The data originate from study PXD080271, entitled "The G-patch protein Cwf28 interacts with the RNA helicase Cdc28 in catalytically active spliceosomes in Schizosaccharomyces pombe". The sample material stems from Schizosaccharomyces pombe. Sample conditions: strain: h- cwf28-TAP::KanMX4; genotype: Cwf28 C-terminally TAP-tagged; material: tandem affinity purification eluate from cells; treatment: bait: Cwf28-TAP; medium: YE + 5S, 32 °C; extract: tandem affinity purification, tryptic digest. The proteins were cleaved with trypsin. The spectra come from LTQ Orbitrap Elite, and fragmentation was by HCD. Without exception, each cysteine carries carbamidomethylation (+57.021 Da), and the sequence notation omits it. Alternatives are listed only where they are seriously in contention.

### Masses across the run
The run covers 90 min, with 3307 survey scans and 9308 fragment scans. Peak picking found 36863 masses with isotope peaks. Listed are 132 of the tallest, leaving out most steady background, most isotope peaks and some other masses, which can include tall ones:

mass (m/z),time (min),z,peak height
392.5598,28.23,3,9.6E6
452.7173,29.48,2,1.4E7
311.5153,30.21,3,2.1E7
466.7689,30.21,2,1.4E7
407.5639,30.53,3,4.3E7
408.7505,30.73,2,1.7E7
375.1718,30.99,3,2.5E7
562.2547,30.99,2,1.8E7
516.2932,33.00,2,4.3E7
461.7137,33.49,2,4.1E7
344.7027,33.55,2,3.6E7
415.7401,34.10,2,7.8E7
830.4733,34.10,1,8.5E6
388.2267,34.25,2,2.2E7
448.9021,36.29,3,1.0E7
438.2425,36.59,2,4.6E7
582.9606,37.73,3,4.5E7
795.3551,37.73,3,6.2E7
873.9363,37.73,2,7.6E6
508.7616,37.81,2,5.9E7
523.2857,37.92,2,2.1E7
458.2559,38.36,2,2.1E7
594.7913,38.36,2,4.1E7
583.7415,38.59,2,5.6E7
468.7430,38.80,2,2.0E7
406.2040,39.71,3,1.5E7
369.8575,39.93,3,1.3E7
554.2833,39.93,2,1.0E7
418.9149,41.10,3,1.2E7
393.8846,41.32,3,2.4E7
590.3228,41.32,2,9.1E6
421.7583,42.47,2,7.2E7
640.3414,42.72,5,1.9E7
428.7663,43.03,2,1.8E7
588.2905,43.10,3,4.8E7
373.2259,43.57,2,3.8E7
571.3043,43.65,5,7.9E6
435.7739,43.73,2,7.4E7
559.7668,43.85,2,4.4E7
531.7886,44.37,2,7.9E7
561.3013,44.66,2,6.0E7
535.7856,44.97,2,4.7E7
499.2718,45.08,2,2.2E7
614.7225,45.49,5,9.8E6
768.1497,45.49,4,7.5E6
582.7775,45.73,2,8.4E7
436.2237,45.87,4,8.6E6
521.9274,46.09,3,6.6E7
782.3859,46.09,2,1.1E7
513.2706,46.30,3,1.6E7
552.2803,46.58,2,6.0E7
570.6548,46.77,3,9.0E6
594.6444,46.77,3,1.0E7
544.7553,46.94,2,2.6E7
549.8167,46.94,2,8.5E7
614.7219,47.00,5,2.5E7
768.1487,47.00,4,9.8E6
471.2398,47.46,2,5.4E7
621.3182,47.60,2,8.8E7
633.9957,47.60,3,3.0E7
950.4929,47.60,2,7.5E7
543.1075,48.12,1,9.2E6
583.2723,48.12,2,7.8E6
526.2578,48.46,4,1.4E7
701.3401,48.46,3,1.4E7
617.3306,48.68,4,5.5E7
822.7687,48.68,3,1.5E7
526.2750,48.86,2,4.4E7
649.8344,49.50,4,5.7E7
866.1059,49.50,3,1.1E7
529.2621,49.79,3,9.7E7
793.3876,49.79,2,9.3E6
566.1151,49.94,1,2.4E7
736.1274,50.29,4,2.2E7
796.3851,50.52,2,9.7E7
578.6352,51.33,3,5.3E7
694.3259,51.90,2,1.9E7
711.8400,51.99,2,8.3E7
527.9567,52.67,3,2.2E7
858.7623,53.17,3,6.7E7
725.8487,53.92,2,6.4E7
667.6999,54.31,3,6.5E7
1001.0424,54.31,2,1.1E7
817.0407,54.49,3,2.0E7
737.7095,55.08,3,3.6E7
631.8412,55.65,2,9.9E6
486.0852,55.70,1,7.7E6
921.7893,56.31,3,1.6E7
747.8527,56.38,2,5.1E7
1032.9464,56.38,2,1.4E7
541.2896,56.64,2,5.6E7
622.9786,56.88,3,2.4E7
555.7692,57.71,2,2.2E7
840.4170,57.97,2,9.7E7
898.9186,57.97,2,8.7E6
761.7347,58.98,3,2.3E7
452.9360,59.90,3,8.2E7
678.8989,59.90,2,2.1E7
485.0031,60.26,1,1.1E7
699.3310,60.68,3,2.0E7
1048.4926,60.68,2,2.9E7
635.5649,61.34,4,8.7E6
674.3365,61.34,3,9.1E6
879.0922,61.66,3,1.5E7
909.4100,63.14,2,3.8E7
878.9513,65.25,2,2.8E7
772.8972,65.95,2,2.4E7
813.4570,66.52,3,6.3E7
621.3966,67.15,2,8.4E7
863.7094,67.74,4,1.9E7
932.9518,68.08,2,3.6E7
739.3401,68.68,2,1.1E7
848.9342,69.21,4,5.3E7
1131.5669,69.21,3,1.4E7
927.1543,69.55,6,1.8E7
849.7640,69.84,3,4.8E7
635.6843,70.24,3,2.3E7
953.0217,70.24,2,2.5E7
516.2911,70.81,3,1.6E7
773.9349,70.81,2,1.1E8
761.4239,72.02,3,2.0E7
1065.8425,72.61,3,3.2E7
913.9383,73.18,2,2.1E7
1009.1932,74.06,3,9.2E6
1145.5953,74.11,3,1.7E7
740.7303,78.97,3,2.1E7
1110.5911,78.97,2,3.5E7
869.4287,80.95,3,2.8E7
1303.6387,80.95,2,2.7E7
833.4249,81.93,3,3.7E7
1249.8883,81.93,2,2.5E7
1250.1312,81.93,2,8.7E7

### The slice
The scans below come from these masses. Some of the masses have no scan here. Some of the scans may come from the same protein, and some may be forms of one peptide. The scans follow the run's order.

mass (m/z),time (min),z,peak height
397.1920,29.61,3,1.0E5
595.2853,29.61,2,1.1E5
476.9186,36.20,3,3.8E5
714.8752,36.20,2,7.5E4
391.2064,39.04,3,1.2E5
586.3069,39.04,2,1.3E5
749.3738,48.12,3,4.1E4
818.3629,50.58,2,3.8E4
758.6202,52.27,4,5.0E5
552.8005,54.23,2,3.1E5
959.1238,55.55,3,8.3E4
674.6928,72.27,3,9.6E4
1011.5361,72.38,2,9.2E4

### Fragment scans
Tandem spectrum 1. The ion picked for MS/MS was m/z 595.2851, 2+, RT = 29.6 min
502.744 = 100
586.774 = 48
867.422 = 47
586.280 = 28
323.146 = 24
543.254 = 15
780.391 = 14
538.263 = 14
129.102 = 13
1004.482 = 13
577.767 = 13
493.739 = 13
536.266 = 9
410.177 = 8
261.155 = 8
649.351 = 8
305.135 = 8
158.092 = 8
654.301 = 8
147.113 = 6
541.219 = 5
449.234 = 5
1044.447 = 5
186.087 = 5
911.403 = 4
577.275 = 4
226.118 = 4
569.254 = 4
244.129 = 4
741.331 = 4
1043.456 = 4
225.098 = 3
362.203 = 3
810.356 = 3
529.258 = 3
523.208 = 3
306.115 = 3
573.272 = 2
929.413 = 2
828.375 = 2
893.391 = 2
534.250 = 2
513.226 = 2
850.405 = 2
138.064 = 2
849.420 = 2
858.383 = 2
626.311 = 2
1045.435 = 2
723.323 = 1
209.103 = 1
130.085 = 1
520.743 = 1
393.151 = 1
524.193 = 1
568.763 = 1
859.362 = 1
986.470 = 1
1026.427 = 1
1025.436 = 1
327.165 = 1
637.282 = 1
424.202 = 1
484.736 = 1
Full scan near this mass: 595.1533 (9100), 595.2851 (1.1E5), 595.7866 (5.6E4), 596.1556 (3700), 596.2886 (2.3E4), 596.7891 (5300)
Peak annotations:
| m/z | ion |
|---|---|
| 129.102 | y1-H2O |
| 130.085 | y1-NH3 |
| 147.113 | y1 |
| 158.092 | a2 |
| 186.087 | b2 |
| 209.103 | int. AH |
| 225.098 | int. HS |
| 244.129 | y2-NH3 |
| 261.155 | y2 |
| 305.135 | b3-H2O |
| 323.146 | b3 |
| 362.203 | y3 |
| 393.151 | b4-NH3 |
| 410.177 | b4 |
| 449.234 | y4 |
| 493.739 | y9-H2O++ |
| 502.744 | y9++ |
| 513.226 | b10-H2O++ |
| 523.208 | b5-H2O |
| 524.193 | b5-NH3 |
| 529.258 | y10-H2O++ |
| 536.266 | y5 |
| 538.263 | y10++ |
| 541.219 | b5 |
| 586.280 | prec-H2O++ |
| 586.774 | prec-NH3++ |
| 626.311 | a6 |
| 649.351 | y6 |
| 654.301 | b6 |
| 723.323 | b7-H2O |
| 741.331 | b7 |
| 780.391 | y7 |
| 810.356 | b8-H2O |
| 849.420 | y8-H2O |
| 867.422 | y8 |
| 911.403 | b9-H2O |
| 929.413 | b9 |
| 986.470 | y9-H2O |
| 1004.482 | y9 |
| 1025.436 | b10-H2O |
| 1026.427 | b10-NH3 |
| 1043.456 | b10 |
Best candidate: NAHSMLSSTNK [very strong, 99%]
From: Pre-mRNA-splicing factor sap145 (sap145, Q9UUI3)

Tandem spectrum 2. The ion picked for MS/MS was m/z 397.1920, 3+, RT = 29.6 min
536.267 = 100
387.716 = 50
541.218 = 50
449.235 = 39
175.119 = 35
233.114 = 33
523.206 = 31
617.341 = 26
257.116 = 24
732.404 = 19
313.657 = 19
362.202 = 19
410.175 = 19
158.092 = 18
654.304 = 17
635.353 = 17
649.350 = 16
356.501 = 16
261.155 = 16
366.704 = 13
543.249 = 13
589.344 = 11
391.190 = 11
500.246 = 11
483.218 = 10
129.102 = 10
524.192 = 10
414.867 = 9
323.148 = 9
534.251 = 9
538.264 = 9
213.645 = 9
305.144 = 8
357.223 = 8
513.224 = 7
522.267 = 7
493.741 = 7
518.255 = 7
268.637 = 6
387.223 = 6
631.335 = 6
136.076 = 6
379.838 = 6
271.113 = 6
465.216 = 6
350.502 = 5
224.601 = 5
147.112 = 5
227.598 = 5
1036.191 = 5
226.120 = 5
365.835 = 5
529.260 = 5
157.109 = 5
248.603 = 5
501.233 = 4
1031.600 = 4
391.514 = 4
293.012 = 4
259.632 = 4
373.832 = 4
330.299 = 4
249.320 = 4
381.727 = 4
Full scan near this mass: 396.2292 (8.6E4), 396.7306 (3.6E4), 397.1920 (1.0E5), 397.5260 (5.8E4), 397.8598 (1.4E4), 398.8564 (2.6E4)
Same neutral mass as scan 1, at another charge and at about the same time. Shared peaks include that scan's b6, y1, y2, y3, y4, y5, y6 and y10++.
Peak annotations:
| m/z | ion |
|---|---|
| 129.102 | y1-H2O |
| 147.112 | y1 |
| 158.092 | a2 |
| 259.632 | y5-H2O++ |
| 261.155 | y2 |
| 268.637 | y5++ |
| 271.113 | b5++ |
| 323.148 | b3 |
| 362.202 | y3 |
| 391.190 | prec-H2O+++ |
| 391.514 | prec-NH3+++ |
| 410.175 | b4 |
| 449.235 | y4 |
| 465.216 | b9++ |
| 493.741 | y9-H2O++ |
| 513.224 | b10-H2O++ |
| 518.255 | y5-H2O |
| 523.206 | b5-H2O |
| 524.192 | b5-NH3 |
| 529.260 | y10-H2O++ |
| 536.267 | y5 |
| 538.264 | y10++ |
| 541.218 | b5 |
| 631.335 | y6-H2O |
| 649.350 | y6 |
| 654.304 | b6 |
Best candidate: NAHSMLSSTNK [very strong, 99%]
From: Pre-mRNA-splicing factor sap145 (sap145, Q9UUI3)

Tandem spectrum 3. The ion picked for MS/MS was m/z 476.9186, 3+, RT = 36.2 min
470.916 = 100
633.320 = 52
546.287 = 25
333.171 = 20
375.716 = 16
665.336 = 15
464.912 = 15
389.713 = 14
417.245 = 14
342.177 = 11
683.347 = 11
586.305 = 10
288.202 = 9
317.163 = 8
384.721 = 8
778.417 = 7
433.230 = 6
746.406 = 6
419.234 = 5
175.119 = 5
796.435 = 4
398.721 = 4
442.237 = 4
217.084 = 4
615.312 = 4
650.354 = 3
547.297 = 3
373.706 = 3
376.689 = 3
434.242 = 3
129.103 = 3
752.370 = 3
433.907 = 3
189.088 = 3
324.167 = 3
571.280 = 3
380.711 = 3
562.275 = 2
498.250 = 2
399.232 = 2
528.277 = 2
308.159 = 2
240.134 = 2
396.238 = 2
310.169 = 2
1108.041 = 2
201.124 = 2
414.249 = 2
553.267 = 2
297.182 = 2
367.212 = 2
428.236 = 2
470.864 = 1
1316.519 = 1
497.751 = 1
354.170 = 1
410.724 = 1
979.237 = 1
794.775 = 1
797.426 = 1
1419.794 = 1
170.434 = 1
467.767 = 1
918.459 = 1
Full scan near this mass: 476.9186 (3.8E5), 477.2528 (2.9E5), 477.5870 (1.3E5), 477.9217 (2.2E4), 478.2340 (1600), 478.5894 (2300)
Peak annotations:
| m/z | ion |
|---|---|
| 175.119 | y1 |
| 189.088 | int. SE-CO |
| 201.124 | int. IS |
| 217.084 | int. SE |
| 240.134 | b2-H2O |
| 288.202 | y2 |
| 308.159 | y5-H2O++ |
| 317.163 | y5++ |
| 333.171 | b6-H2O++ |
| 342.177 | b6++ |
| 373.706 | y6++ |
| 389.713 | b7-H2O++ |
| 396.238 | b3-H2O |
| 398.721 | b7++ |
| 399.232 | y3-H2O |
| 414.249 | b3 |
| 417.245 | y3 |
| 433.230 | b8-H2O++ |
| 433.907 | y11+++ |
| 434.242 | y11+++ isotope |
| 442.237 | b8++ |
| 470.916 | prec-H2O+++ |
| 497.751 | b9-H2O++ |
| 498.250 | b9-NH3++ |
| 528.277 | y4-H2O |
| 546.287 | y4 |
| 562.275 | b10-H2O++ |
| 571.280 | b10++ |
| 586.305 | y10++ |
| 615.312 | y5-H2O |
| 633.320 | y5 |
| 650.354 | y11++ |
| 665.336 | b6-H2O |
| 683.347 | b6 |
| 746.406 | y6 |
| 778.417 | b7-H2O |
| 796.435 | b7 |
| 918.459 | y8 |
Best candidate: EKRPGDISEELR [very strong, 99%]
From: Pre-mRNA-splicing factor sap145 (sap145, Q9UUI3)

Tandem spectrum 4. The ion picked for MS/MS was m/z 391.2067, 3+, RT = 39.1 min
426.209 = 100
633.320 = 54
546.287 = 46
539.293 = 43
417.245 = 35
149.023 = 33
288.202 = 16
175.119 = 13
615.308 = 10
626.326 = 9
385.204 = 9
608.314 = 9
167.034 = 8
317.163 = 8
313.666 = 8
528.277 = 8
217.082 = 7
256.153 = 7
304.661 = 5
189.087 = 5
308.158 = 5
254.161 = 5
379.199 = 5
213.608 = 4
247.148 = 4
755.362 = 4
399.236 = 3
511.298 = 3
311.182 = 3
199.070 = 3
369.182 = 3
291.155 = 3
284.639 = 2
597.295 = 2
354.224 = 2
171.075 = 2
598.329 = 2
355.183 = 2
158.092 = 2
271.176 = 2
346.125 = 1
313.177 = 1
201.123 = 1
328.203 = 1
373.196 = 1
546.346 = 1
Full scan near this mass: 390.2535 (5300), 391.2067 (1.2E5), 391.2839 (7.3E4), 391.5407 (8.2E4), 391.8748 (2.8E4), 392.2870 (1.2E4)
Relative to scan 3, this peptide measures about 257.14 Da lighter. The peaks in common include that scan's y1, y2, y3, y4, y5 and y5++. Shifted by that mass, divided by the ion's charge: that scan's b6 to 426.209 (b4 here), b6++ to 213.608 (b4++ here), b7 to 539.293 (b5 here), b8++ to 313.666 (b6++ here).
Peak annotations:
| m/z | ion |
|---|---|
| 158.092 | y1-NH3 |
| 175.119 | y1 |
| 189.087 | int. SE-CO |
| 199.070 | int. SE-H2O |
| 201.123 | int. IS |
| 213.608 | b4++ |
| 217.082 | int. SE |
| 254.161 | b2 |
| 271.176 | y2-NH3 |
| 288.202 | y2 |
| 304.661 | b6-H2O++ |
| 308.158 | y5-H2O++ |
| 311.182 | b3 |
| 313.666 | b6++ |
| 317.163 | y5++ |
| 346.125 | int. SEE |
| 369.182 | b7-H2O++ |
| 385.204 | prec-H2O+++ |
| 399.236 | y3-H2O |
| 417.245 | y3 |
| 426.209 | b4 |
| 511.298 | a5 |
| 528.277 | y4-H2O |
| 539.293 | b5 |
| 546.287 | y4 |
| 598.329 | a6 |
| 608.314 | b6-H2O |
| 615.308 | y5-H2O |
| 626.326 | b6 |
| 633.320 | y5 |
| 755.362 | b7 |
Best candidate: RPGDISEELR [very strong, 99%]
From: Pre-mRNA-splicing factor sap145 (sap145, Q9UUI3)

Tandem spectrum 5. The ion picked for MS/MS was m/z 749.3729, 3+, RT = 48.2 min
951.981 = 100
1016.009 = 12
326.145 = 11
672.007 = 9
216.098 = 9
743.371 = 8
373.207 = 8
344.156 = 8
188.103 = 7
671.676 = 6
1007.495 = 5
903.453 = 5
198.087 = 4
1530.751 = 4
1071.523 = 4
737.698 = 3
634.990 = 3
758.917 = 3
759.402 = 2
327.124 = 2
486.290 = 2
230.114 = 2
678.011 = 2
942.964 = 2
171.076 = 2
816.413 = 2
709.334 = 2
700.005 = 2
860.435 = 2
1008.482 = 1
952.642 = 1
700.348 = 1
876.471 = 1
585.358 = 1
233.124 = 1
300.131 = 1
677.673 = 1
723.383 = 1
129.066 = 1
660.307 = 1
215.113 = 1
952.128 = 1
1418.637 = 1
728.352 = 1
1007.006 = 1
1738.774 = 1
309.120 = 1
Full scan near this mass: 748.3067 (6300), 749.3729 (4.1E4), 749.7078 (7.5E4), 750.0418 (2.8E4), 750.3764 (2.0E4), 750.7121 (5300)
Peak annotations:
| m/z | ion |
|---|---|
| 188.103 | a2 |
| 198.087 | b2-H2O |
| 216.098 | b2 |
| 230.114 | int. TQ |
| 326.145 | b3-H2O |
| 327.124 | b3-NH3 |
| 344.156 | b3 |
| 373.207 | y3 |
| 486.290 | y4 |
| 585.358 | y5 |
| 634.990 | y17+++ |
| 677.673 | y18+++ |
| 678.011 | y18+++ isotope |
| 723.383 | y12++ |
| 743.371 | prec-H2O+++ |
| 758.917 | y13++ |
| 816.413 | y14++ |
| 876.471 | y7 |
| 903.453 | y16++ |
| 942.964 | y17-H2O++ |
| 951.981 | y17++ |
| 1007.006 | y18-H2O++ |
| 1007.495 | y18-NH3++ |
| 1016.009 | y18++ |
Best candidate: NTQPSSDAANRDLYQVLPEK [very strong, 99%]
From: Pre-mRNA-splicing factor sap145 (sap145, Q9UUI3)

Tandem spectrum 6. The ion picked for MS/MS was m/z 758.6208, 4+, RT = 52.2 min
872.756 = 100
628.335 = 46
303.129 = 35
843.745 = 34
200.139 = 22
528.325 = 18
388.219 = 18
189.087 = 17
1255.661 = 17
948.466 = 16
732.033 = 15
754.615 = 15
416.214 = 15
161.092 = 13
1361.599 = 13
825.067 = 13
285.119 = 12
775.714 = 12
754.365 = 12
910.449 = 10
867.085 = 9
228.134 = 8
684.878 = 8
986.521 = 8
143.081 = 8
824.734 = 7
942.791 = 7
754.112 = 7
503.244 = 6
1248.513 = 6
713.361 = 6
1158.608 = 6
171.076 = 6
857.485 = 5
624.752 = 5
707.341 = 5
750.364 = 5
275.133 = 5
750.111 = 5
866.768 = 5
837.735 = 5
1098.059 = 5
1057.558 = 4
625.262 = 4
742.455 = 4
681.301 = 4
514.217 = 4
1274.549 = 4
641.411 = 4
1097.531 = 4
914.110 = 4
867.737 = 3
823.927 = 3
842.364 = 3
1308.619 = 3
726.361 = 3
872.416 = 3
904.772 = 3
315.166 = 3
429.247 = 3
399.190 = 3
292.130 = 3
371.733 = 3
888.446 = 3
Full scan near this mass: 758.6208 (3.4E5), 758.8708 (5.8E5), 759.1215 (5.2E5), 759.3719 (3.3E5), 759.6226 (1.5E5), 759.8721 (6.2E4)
Peak annotations:
| m/z | ion |
|---|---|
| 161.092 | a2 |
| 171.076 | b2-H2O |
| 189.087 | b2 |
| 200.139 | int. NI-CO |
| 228.134 | int. NI |
| 275.133 | a3 |
| 285.119 | b3-H2O |
| 292.130 | int. QY |
| 303.129 | b3 |
| 315.166 | int. NIS |
| 371.733 | y6++ |
| 388.219 | a4 |
| 399.190 | b4-NH3 |
| 416.214 | b4 |
| 429.247 | y7++ |
| 503.244 | b5 |
| 514.217 | int. PTAED |
| 528.325 | y4 |
| 628.335 | y11++ |
| 641.411 | y5 |
| 684.878 | y12++ |
| 707.341 | b7 |
| 732.033 | y19+++ |
| 742.455 | y6 |
| 754.112 | prec-H2O++++ |
| 754.365 | prec-NH3++++ |
| 754.615 | prec-NH3++++ isotope |
| 775.714 | y20+++ |
| 823.927 | y14++ |
| 824.734 | y21+++ |
| 825.067 | y21+++ isotope |
| 843.745 | y22+++ |
| 857.485 | y7 |
| 872.756 | y23+++ |
| 910.449 | y24+++ |
| 948.466 | y25+++ |
| 986.521 | y8 |
| 1057.558 | y9 |
| 1097.531 | y19++ |
| 1158.608 | y10 |
| 1255.661 | y11 |
| 1308.619 | y23++ |
Best candidate: STNISGFMGPQHQYDIPTAEDTLPQKR [very strong, 99%]
From: Pre-mRNA-splicing factor sap145 (sap145, Q9UUI3)

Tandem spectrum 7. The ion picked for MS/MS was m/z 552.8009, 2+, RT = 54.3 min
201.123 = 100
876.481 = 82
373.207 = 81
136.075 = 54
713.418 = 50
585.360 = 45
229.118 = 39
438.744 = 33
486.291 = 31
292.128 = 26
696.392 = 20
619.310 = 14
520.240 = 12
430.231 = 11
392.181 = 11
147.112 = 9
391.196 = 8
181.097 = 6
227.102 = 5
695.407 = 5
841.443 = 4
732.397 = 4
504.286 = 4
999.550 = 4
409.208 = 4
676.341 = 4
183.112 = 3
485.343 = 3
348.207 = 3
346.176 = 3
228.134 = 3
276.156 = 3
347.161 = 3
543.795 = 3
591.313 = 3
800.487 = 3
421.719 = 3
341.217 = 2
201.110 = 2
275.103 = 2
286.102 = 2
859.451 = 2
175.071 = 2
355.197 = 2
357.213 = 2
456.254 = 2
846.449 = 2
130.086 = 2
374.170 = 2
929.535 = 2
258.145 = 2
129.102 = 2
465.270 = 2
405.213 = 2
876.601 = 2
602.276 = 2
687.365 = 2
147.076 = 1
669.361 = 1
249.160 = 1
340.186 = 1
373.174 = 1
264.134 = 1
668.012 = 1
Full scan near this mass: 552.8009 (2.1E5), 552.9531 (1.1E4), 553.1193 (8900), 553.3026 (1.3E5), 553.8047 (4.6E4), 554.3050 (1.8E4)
Against scan 5, this peptide measures about 1141.51 Da lighter. Shared peaks include that scan's y3, y4, y5 and y7.
Peak annotations:
| m/z | ion |
|---|---|
| 129.102 | y1-H2O |
| 130.086 | y1-NH3 |
| 136.075 | imm. Y |
| 147.112 | y1 |
| 201.123 | a2 |
| 227.102 | int. PE |
| 228.134 | int. QV |
| 229.118 | b2 |
| 258.145 | y2-H2O |
| 264.134 | int. YQ-CO |
| 276.156 | y2 |
| 292.128 | int. YQ |
| 340.186 | int. LPE |
| 341.217 | int. QVL |
| 348.207 | y6-H2O++ |
| 355.197 | y3-H2O |
| 357.213 | y6++ |
| 373.207 | y3 |
| 374.170 | b3-H2O |
| 391.196 | int. YQV |
| 392.181 | b3 |
| 405.213 | int. LYQ |
| 430.231 | y7-NH3++ |
| 438.744 | y7++ |
| 486.291 | y4 |
| 520.240 | b4 |
| 543.795 | prec-H2O++ |
| 585.360 | y5 |
| 591.313 | a5 |
| 602.276 | b5-NH3 |
| 619.310 | b5 |
| 695.407 | y6-H2O |
| 696.392 | y6-NH3 |
| 713.418 | y6 |
| 732.397 | b6 |
| 859.451 | y7-NH3 |
| 876.481 | y7 |
Best candidate: DLYQVLPEK [very strong, 99%]
From: Pre-mRNA-splicing factor sap145 (sap145, Q9UUI3)

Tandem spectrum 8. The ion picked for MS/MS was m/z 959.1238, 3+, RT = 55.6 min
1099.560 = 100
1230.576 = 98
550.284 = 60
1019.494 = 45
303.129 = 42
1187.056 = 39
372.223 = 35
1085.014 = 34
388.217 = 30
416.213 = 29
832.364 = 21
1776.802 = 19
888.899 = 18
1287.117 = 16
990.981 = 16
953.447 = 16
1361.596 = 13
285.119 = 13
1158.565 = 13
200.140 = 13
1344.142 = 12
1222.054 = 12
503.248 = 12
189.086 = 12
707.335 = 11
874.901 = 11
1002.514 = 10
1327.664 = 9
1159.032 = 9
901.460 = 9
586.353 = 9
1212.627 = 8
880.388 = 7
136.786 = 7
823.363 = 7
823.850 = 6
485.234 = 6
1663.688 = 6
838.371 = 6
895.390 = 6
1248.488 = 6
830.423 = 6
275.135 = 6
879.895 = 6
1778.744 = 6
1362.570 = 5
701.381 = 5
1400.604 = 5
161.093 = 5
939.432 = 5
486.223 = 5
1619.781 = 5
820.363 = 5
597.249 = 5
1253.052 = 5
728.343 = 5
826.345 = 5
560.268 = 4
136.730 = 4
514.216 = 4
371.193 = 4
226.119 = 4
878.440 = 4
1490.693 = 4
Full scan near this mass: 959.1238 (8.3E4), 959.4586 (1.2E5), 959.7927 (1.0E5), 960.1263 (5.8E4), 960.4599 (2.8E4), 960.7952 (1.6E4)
Relative to scan 6, this peptide measures about 156.10 Da lighter. Recurring here: that scan's b2, b3, b4, b5 and b7. Moved by the same mass: scan 6's y4 to 372.223 (y3 here), y6 to 586.353 (y5 here), y7 to 701.381 (y6 here), y8 to 830.423 (y7 here), y9 to 901.460 (y8 here).
Peak annotations:
| m/z | ion |
|---|---|
| 161.093 | a2 |
| 189.086 | b2 |
| 226.119 | int. PQ |
| 275.135 | a3 |
| 285.119 | b3-H2O |
| 303.129 | b3 |
| 372.223 | y3 |
| 388.217 | a4 |
| 416.213 | b4 |
| 485.234 | b5-H2O |
| 486.223 | b5-NH3 |
| 503.248 | b5 |
| 514.216 | int. PTAED |
| 550.284 | y10++ |
| 560.268 | b6 |
| 586.353 | y5 |
| 701.381 | y6 |
| 707.335 | b7 |
| 820.363 | b8-H2O |
| 823.363 | b15-H2O++ |
| 823.850 | b15-NH3++ |
| 830.423 | y7 |
| 832.364 | b15++ |
| 838.371 | b8 |
| 878.440 | y15++ |
| 879.895 | b16-H2O++ |
| 880.388 | b16-NH3++ |
| 888.899 | b16++ |
| 895.390 | b9 |
| 901.460 | y8 |
| 953.447 | prec-NH3+++ |
| 990.981 | y17++ |
| 1002.514 | y9 |
| 1019.494 | y18++ |
| 1085.014 | y19++ |
| 1099.560 | y10 |
| 1158.565 | y20++ |
| 1187.056 | y21++ |
| 1212.627 | y11 |
| 1222.054 | y22-NH3++ |
| 1230.576 | y22++ |
| 1287.117 | y23++ |
| 1327.664 | y12 |
| 1344.142 | y24++ |
| 1663.688 | b15 |
| 1776.802 | b16 |
Best candidate: STNISGFMGPQHQYDIPTAEDTLPQK [very strong, 99%]
From: Pre-mRNA-splicing factor sap145 (sap145, Q9UUI3)

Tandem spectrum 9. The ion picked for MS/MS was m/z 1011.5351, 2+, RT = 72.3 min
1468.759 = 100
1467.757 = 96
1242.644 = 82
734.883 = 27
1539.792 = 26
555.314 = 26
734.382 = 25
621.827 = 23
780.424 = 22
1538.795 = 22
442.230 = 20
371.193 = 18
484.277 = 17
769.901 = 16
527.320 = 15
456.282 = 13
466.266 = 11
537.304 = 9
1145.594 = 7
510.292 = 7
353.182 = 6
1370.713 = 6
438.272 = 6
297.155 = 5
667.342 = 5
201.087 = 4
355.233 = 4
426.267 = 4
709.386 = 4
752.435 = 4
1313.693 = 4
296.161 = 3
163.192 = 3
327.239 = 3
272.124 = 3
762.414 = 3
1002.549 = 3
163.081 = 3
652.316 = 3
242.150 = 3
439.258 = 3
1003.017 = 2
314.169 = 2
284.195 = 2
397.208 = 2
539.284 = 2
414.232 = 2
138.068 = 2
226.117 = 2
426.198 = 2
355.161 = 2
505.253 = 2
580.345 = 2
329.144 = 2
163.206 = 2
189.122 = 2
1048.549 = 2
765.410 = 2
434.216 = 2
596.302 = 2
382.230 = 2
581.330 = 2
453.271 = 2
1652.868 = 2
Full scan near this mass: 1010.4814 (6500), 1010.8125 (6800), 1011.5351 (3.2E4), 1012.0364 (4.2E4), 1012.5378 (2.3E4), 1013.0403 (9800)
Peak annotations:
| m/z | ion |
|---|---|
| 201.087 | b2 |
| 226.117 | int. APG |
| 242.150 | int. ALG |
| 284.195 | int. LGI |
| 296.161 | b3-H2O |
| 297.155 | int. APGA |
| 314.169 | b3 |
| 353.182 | b4-H2O |
| 355.233 | int. ALGI |
| 371.193 | b4 |
| 434.216 | y3 |
| 456.282 | a5 |
| 466.266 | b5-H2O |
| 484.277 | b5 |
| 505.253 | y4 |
| 527.320 | a6 |
| 537.304 | b6-H2O |
| 555.314 | b6 |
| 621.827 | y10++ |
| 709.386 | b8 |
| 734.382 | y13++ |
| 734.883 | y13++ isotope |
| 752.435 | a9 |
| 762.414 | b9-H2O |
| 765.410 | y6 |
| 769.901 | y14++ |
| 780.424 | b9 |
| 1003.017 | prec-NH3++ |
| 1048.549 | y8 |
| 1145.594 | y9 |
| 1242.644 | y10 |
| 1313.693 | y11 |
| 1370.713 | y12 |
| 1467.757 | y13 |
| 1468.759 | y13 isotope |
| 1538.795 | y14 |
| 1539.792 | y14 isotope |
Best candidate: EALGIAPGAPPPWLFAMQR [very strong, 99%]
From: Pre-mRNA-splicing factor sap145 (sap145, Q9UUI3)

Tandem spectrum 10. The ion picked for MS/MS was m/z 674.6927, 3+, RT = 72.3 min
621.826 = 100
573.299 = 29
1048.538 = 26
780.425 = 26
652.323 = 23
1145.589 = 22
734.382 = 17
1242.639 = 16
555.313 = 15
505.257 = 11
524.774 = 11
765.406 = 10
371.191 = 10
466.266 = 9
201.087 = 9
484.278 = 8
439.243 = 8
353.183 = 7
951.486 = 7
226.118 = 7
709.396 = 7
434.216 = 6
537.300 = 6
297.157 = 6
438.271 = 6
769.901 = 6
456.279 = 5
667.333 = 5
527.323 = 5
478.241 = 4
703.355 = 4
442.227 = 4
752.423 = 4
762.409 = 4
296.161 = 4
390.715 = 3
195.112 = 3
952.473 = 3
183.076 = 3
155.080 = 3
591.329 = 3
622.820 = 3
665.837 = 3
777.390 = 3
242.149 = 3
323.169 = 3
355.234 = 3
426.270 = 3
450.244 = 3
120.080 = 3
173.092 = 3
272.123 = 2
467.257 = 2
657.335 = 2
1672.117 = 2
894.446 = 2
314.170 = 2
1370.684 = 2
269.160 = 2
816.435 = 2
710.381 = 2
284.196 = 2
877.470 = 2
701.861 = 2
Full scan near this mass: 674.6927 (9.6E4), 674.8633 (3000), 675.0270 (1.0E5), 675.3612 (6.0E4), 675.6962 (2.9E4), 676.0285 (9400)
The same neutral mass as scan 9, in a different charge state and at about the same time. Recurring here: scan 9's y6, y8, y9, y10, y10++, y12, y13++ and y14++.
Peak annotations:
| m/z | ion |
|---|---|
| 120.080 | imm. F |
| 155.080 | int. PG |
| 173.092 | a2 |
| 183.076 | b2-H2O |
| 195.112 | int. PP |
| 201.087 | b2 |
| 226.118 | int. APG |
| 242.149 | int. ALG |
| 284.196 | int. LGI |
| 296.161 | b3-H2O |
| 297.157 | int. APGA |
| 314.170 | b3 |
| 323.169 | int. PGAP |
| 353.183 | b4-H2O |
| 355.234 | int. ALGI |
| 371.191 | b4 |
| 434.216 | y3 |
| 456.279 | a5 |
| 466.266 | b5-H2O |
| 478.241 | int. PPPW |
| 484.278 | b5 |
| 505.257 | y4 |
| 524.774 | y8++ |
| 537.300 | b6-H2O |
| 555.313 | b6 |
| 573.299 | y9++ |
| 591.329 | int. PPPWL |
| 621.826 | y10++ |
| 652.323 | y5 |
| 657.335 | y11++ |
| 709.396 | b8 |
| 734.382 | y13++ |
| 762.409 | b9-H2O |
| 765.406 | y6 |
| 769.901 | y14++ |
| 780.425 | b9 |
| 877.470 | b10 |
| 951.486 | y7 |
| 1048.538 | y8 |
| 1145.589 | y9 |
| 1242.639 | y10 |
| 1370.684 | y12 |
Best candidate: EALGIAPGAPPPWLFAMQR [very strong, 99%]
From: Pre-mRNA-splicing factor sap145 (sap145, Q9UUI3)

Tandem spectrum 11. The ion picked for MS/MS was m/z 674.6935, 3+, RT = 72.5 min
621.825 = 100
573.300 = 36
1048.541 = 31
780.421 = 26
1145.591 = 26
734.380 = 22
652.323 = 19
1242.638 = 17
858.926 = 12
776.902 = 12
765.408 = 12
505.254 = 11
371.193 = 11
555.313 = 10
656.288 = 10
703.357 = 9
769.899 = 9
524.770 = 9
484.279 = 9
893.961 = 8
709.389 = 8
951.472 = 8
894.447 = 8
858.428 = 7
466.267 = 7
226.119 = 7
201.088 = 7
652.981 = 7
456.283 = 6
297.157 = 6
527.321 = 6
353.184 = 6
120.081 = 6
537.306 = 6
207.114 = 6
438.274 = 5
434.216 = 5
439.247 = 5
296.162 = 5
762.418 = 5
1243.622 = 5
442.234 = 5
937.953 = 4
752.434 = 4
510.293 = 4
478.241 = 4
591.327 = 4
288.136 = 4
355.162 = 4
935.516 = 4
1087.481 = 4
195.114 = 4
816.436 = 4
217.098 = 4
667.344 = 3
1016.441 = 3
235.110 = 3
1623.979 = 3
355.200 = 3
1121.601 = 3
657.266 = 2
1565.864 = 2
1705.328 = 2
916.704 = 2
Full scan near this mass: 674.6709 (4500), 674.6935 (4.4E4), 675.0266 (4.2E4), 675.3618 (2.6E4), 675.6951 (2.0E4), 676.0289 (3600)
Same precursor as scan 10 and at about the same time. Recurring here: that scan's y8, y8++, y9, y9++, y10, y10++, y13++ and y14++.
Peak annotations:
| m/z | ion |
|---|---|
| 120.081 | imm. F |
| 195.114 | int. PP |
| 201.088 | b2 |
| 226.119 | int. APG |
| 296.162 | b3-H2O |
| 297.157 | int. APGA |
| 353.184 | b4-H2O |
| 371.193 | b4 |
| 434.216 | y3 |
| 456.283 | a5 |
| 466.267 | b5-H2O |
| 478.241 | int. PPPW |
| 484.279 | b5 |
| 505.254 | y4 |
| 524.770 | y8++ |
| 527.321 | a6 |
| 537.306 | b6-H2O |
| 555.313 | b6 |
| 573.300 | y9++ |
| 591.327 | int. PPPWL |
| 621.825 | y10++ |
| 652.323 | y5 |
| 709.389 | b8 |
| 734.380 | y13++ |
| 752.434 | a9 |
| 762.418 | b9-H2O |
| 765.408 | y6 |
| 769.899 | y14++ |
| 780.421 | b9 |
| 1048.541 | y8 |
| 1145.591 | y9 |
| 1242.638 | y10 |
Best candidate: EALGIAPGAPPPWLFAMQR [very strong, 99%]
From: Pre-mRNA-splicing factor sap145 (sap145, Q9UUI3)

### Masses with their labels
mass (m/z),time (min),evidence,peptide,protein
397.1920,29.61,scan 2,NAHSMLSSTNK,sap145
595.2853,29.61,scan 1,NAHSMLSSTNK,sap145
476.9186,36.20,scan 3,EKRPGDISEELR,sap145
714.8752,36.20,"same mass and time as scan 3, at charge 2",EKRPGDISEELR,sap145
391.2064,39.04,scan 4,RPGDISEELR,sap145
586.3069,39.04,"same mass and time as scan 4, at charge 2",RPGDISEELR,sap145
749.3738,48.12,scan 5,NTQPSSDAANRDLYQVLPEK,sap145
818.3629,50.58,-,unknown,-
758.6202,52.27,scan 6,STNISGFMGPQHQYDIPTAEDTLPQKR,sap145
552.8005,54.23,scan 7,DLYQVLPEK,sap145
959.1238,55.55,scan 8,STNISGFMGPQHQYDIPTAEDTLPQK,sap145
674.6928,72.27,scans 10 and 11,EALGIAPGAPPPWLFAMQR,sap145
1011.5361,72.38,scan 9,EALGIAPGAPPPWLFAMQR,sap145

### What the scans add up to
- Scans 1, 2, 3, 4, 5, 6, 7, 8, 9, 10 and 11: 8 peptides of Pre-mRNA-splicing factor sap145 (sap145, Q9UUI3). These scans cover residues 314-344 and 485-542 of its 585 residues.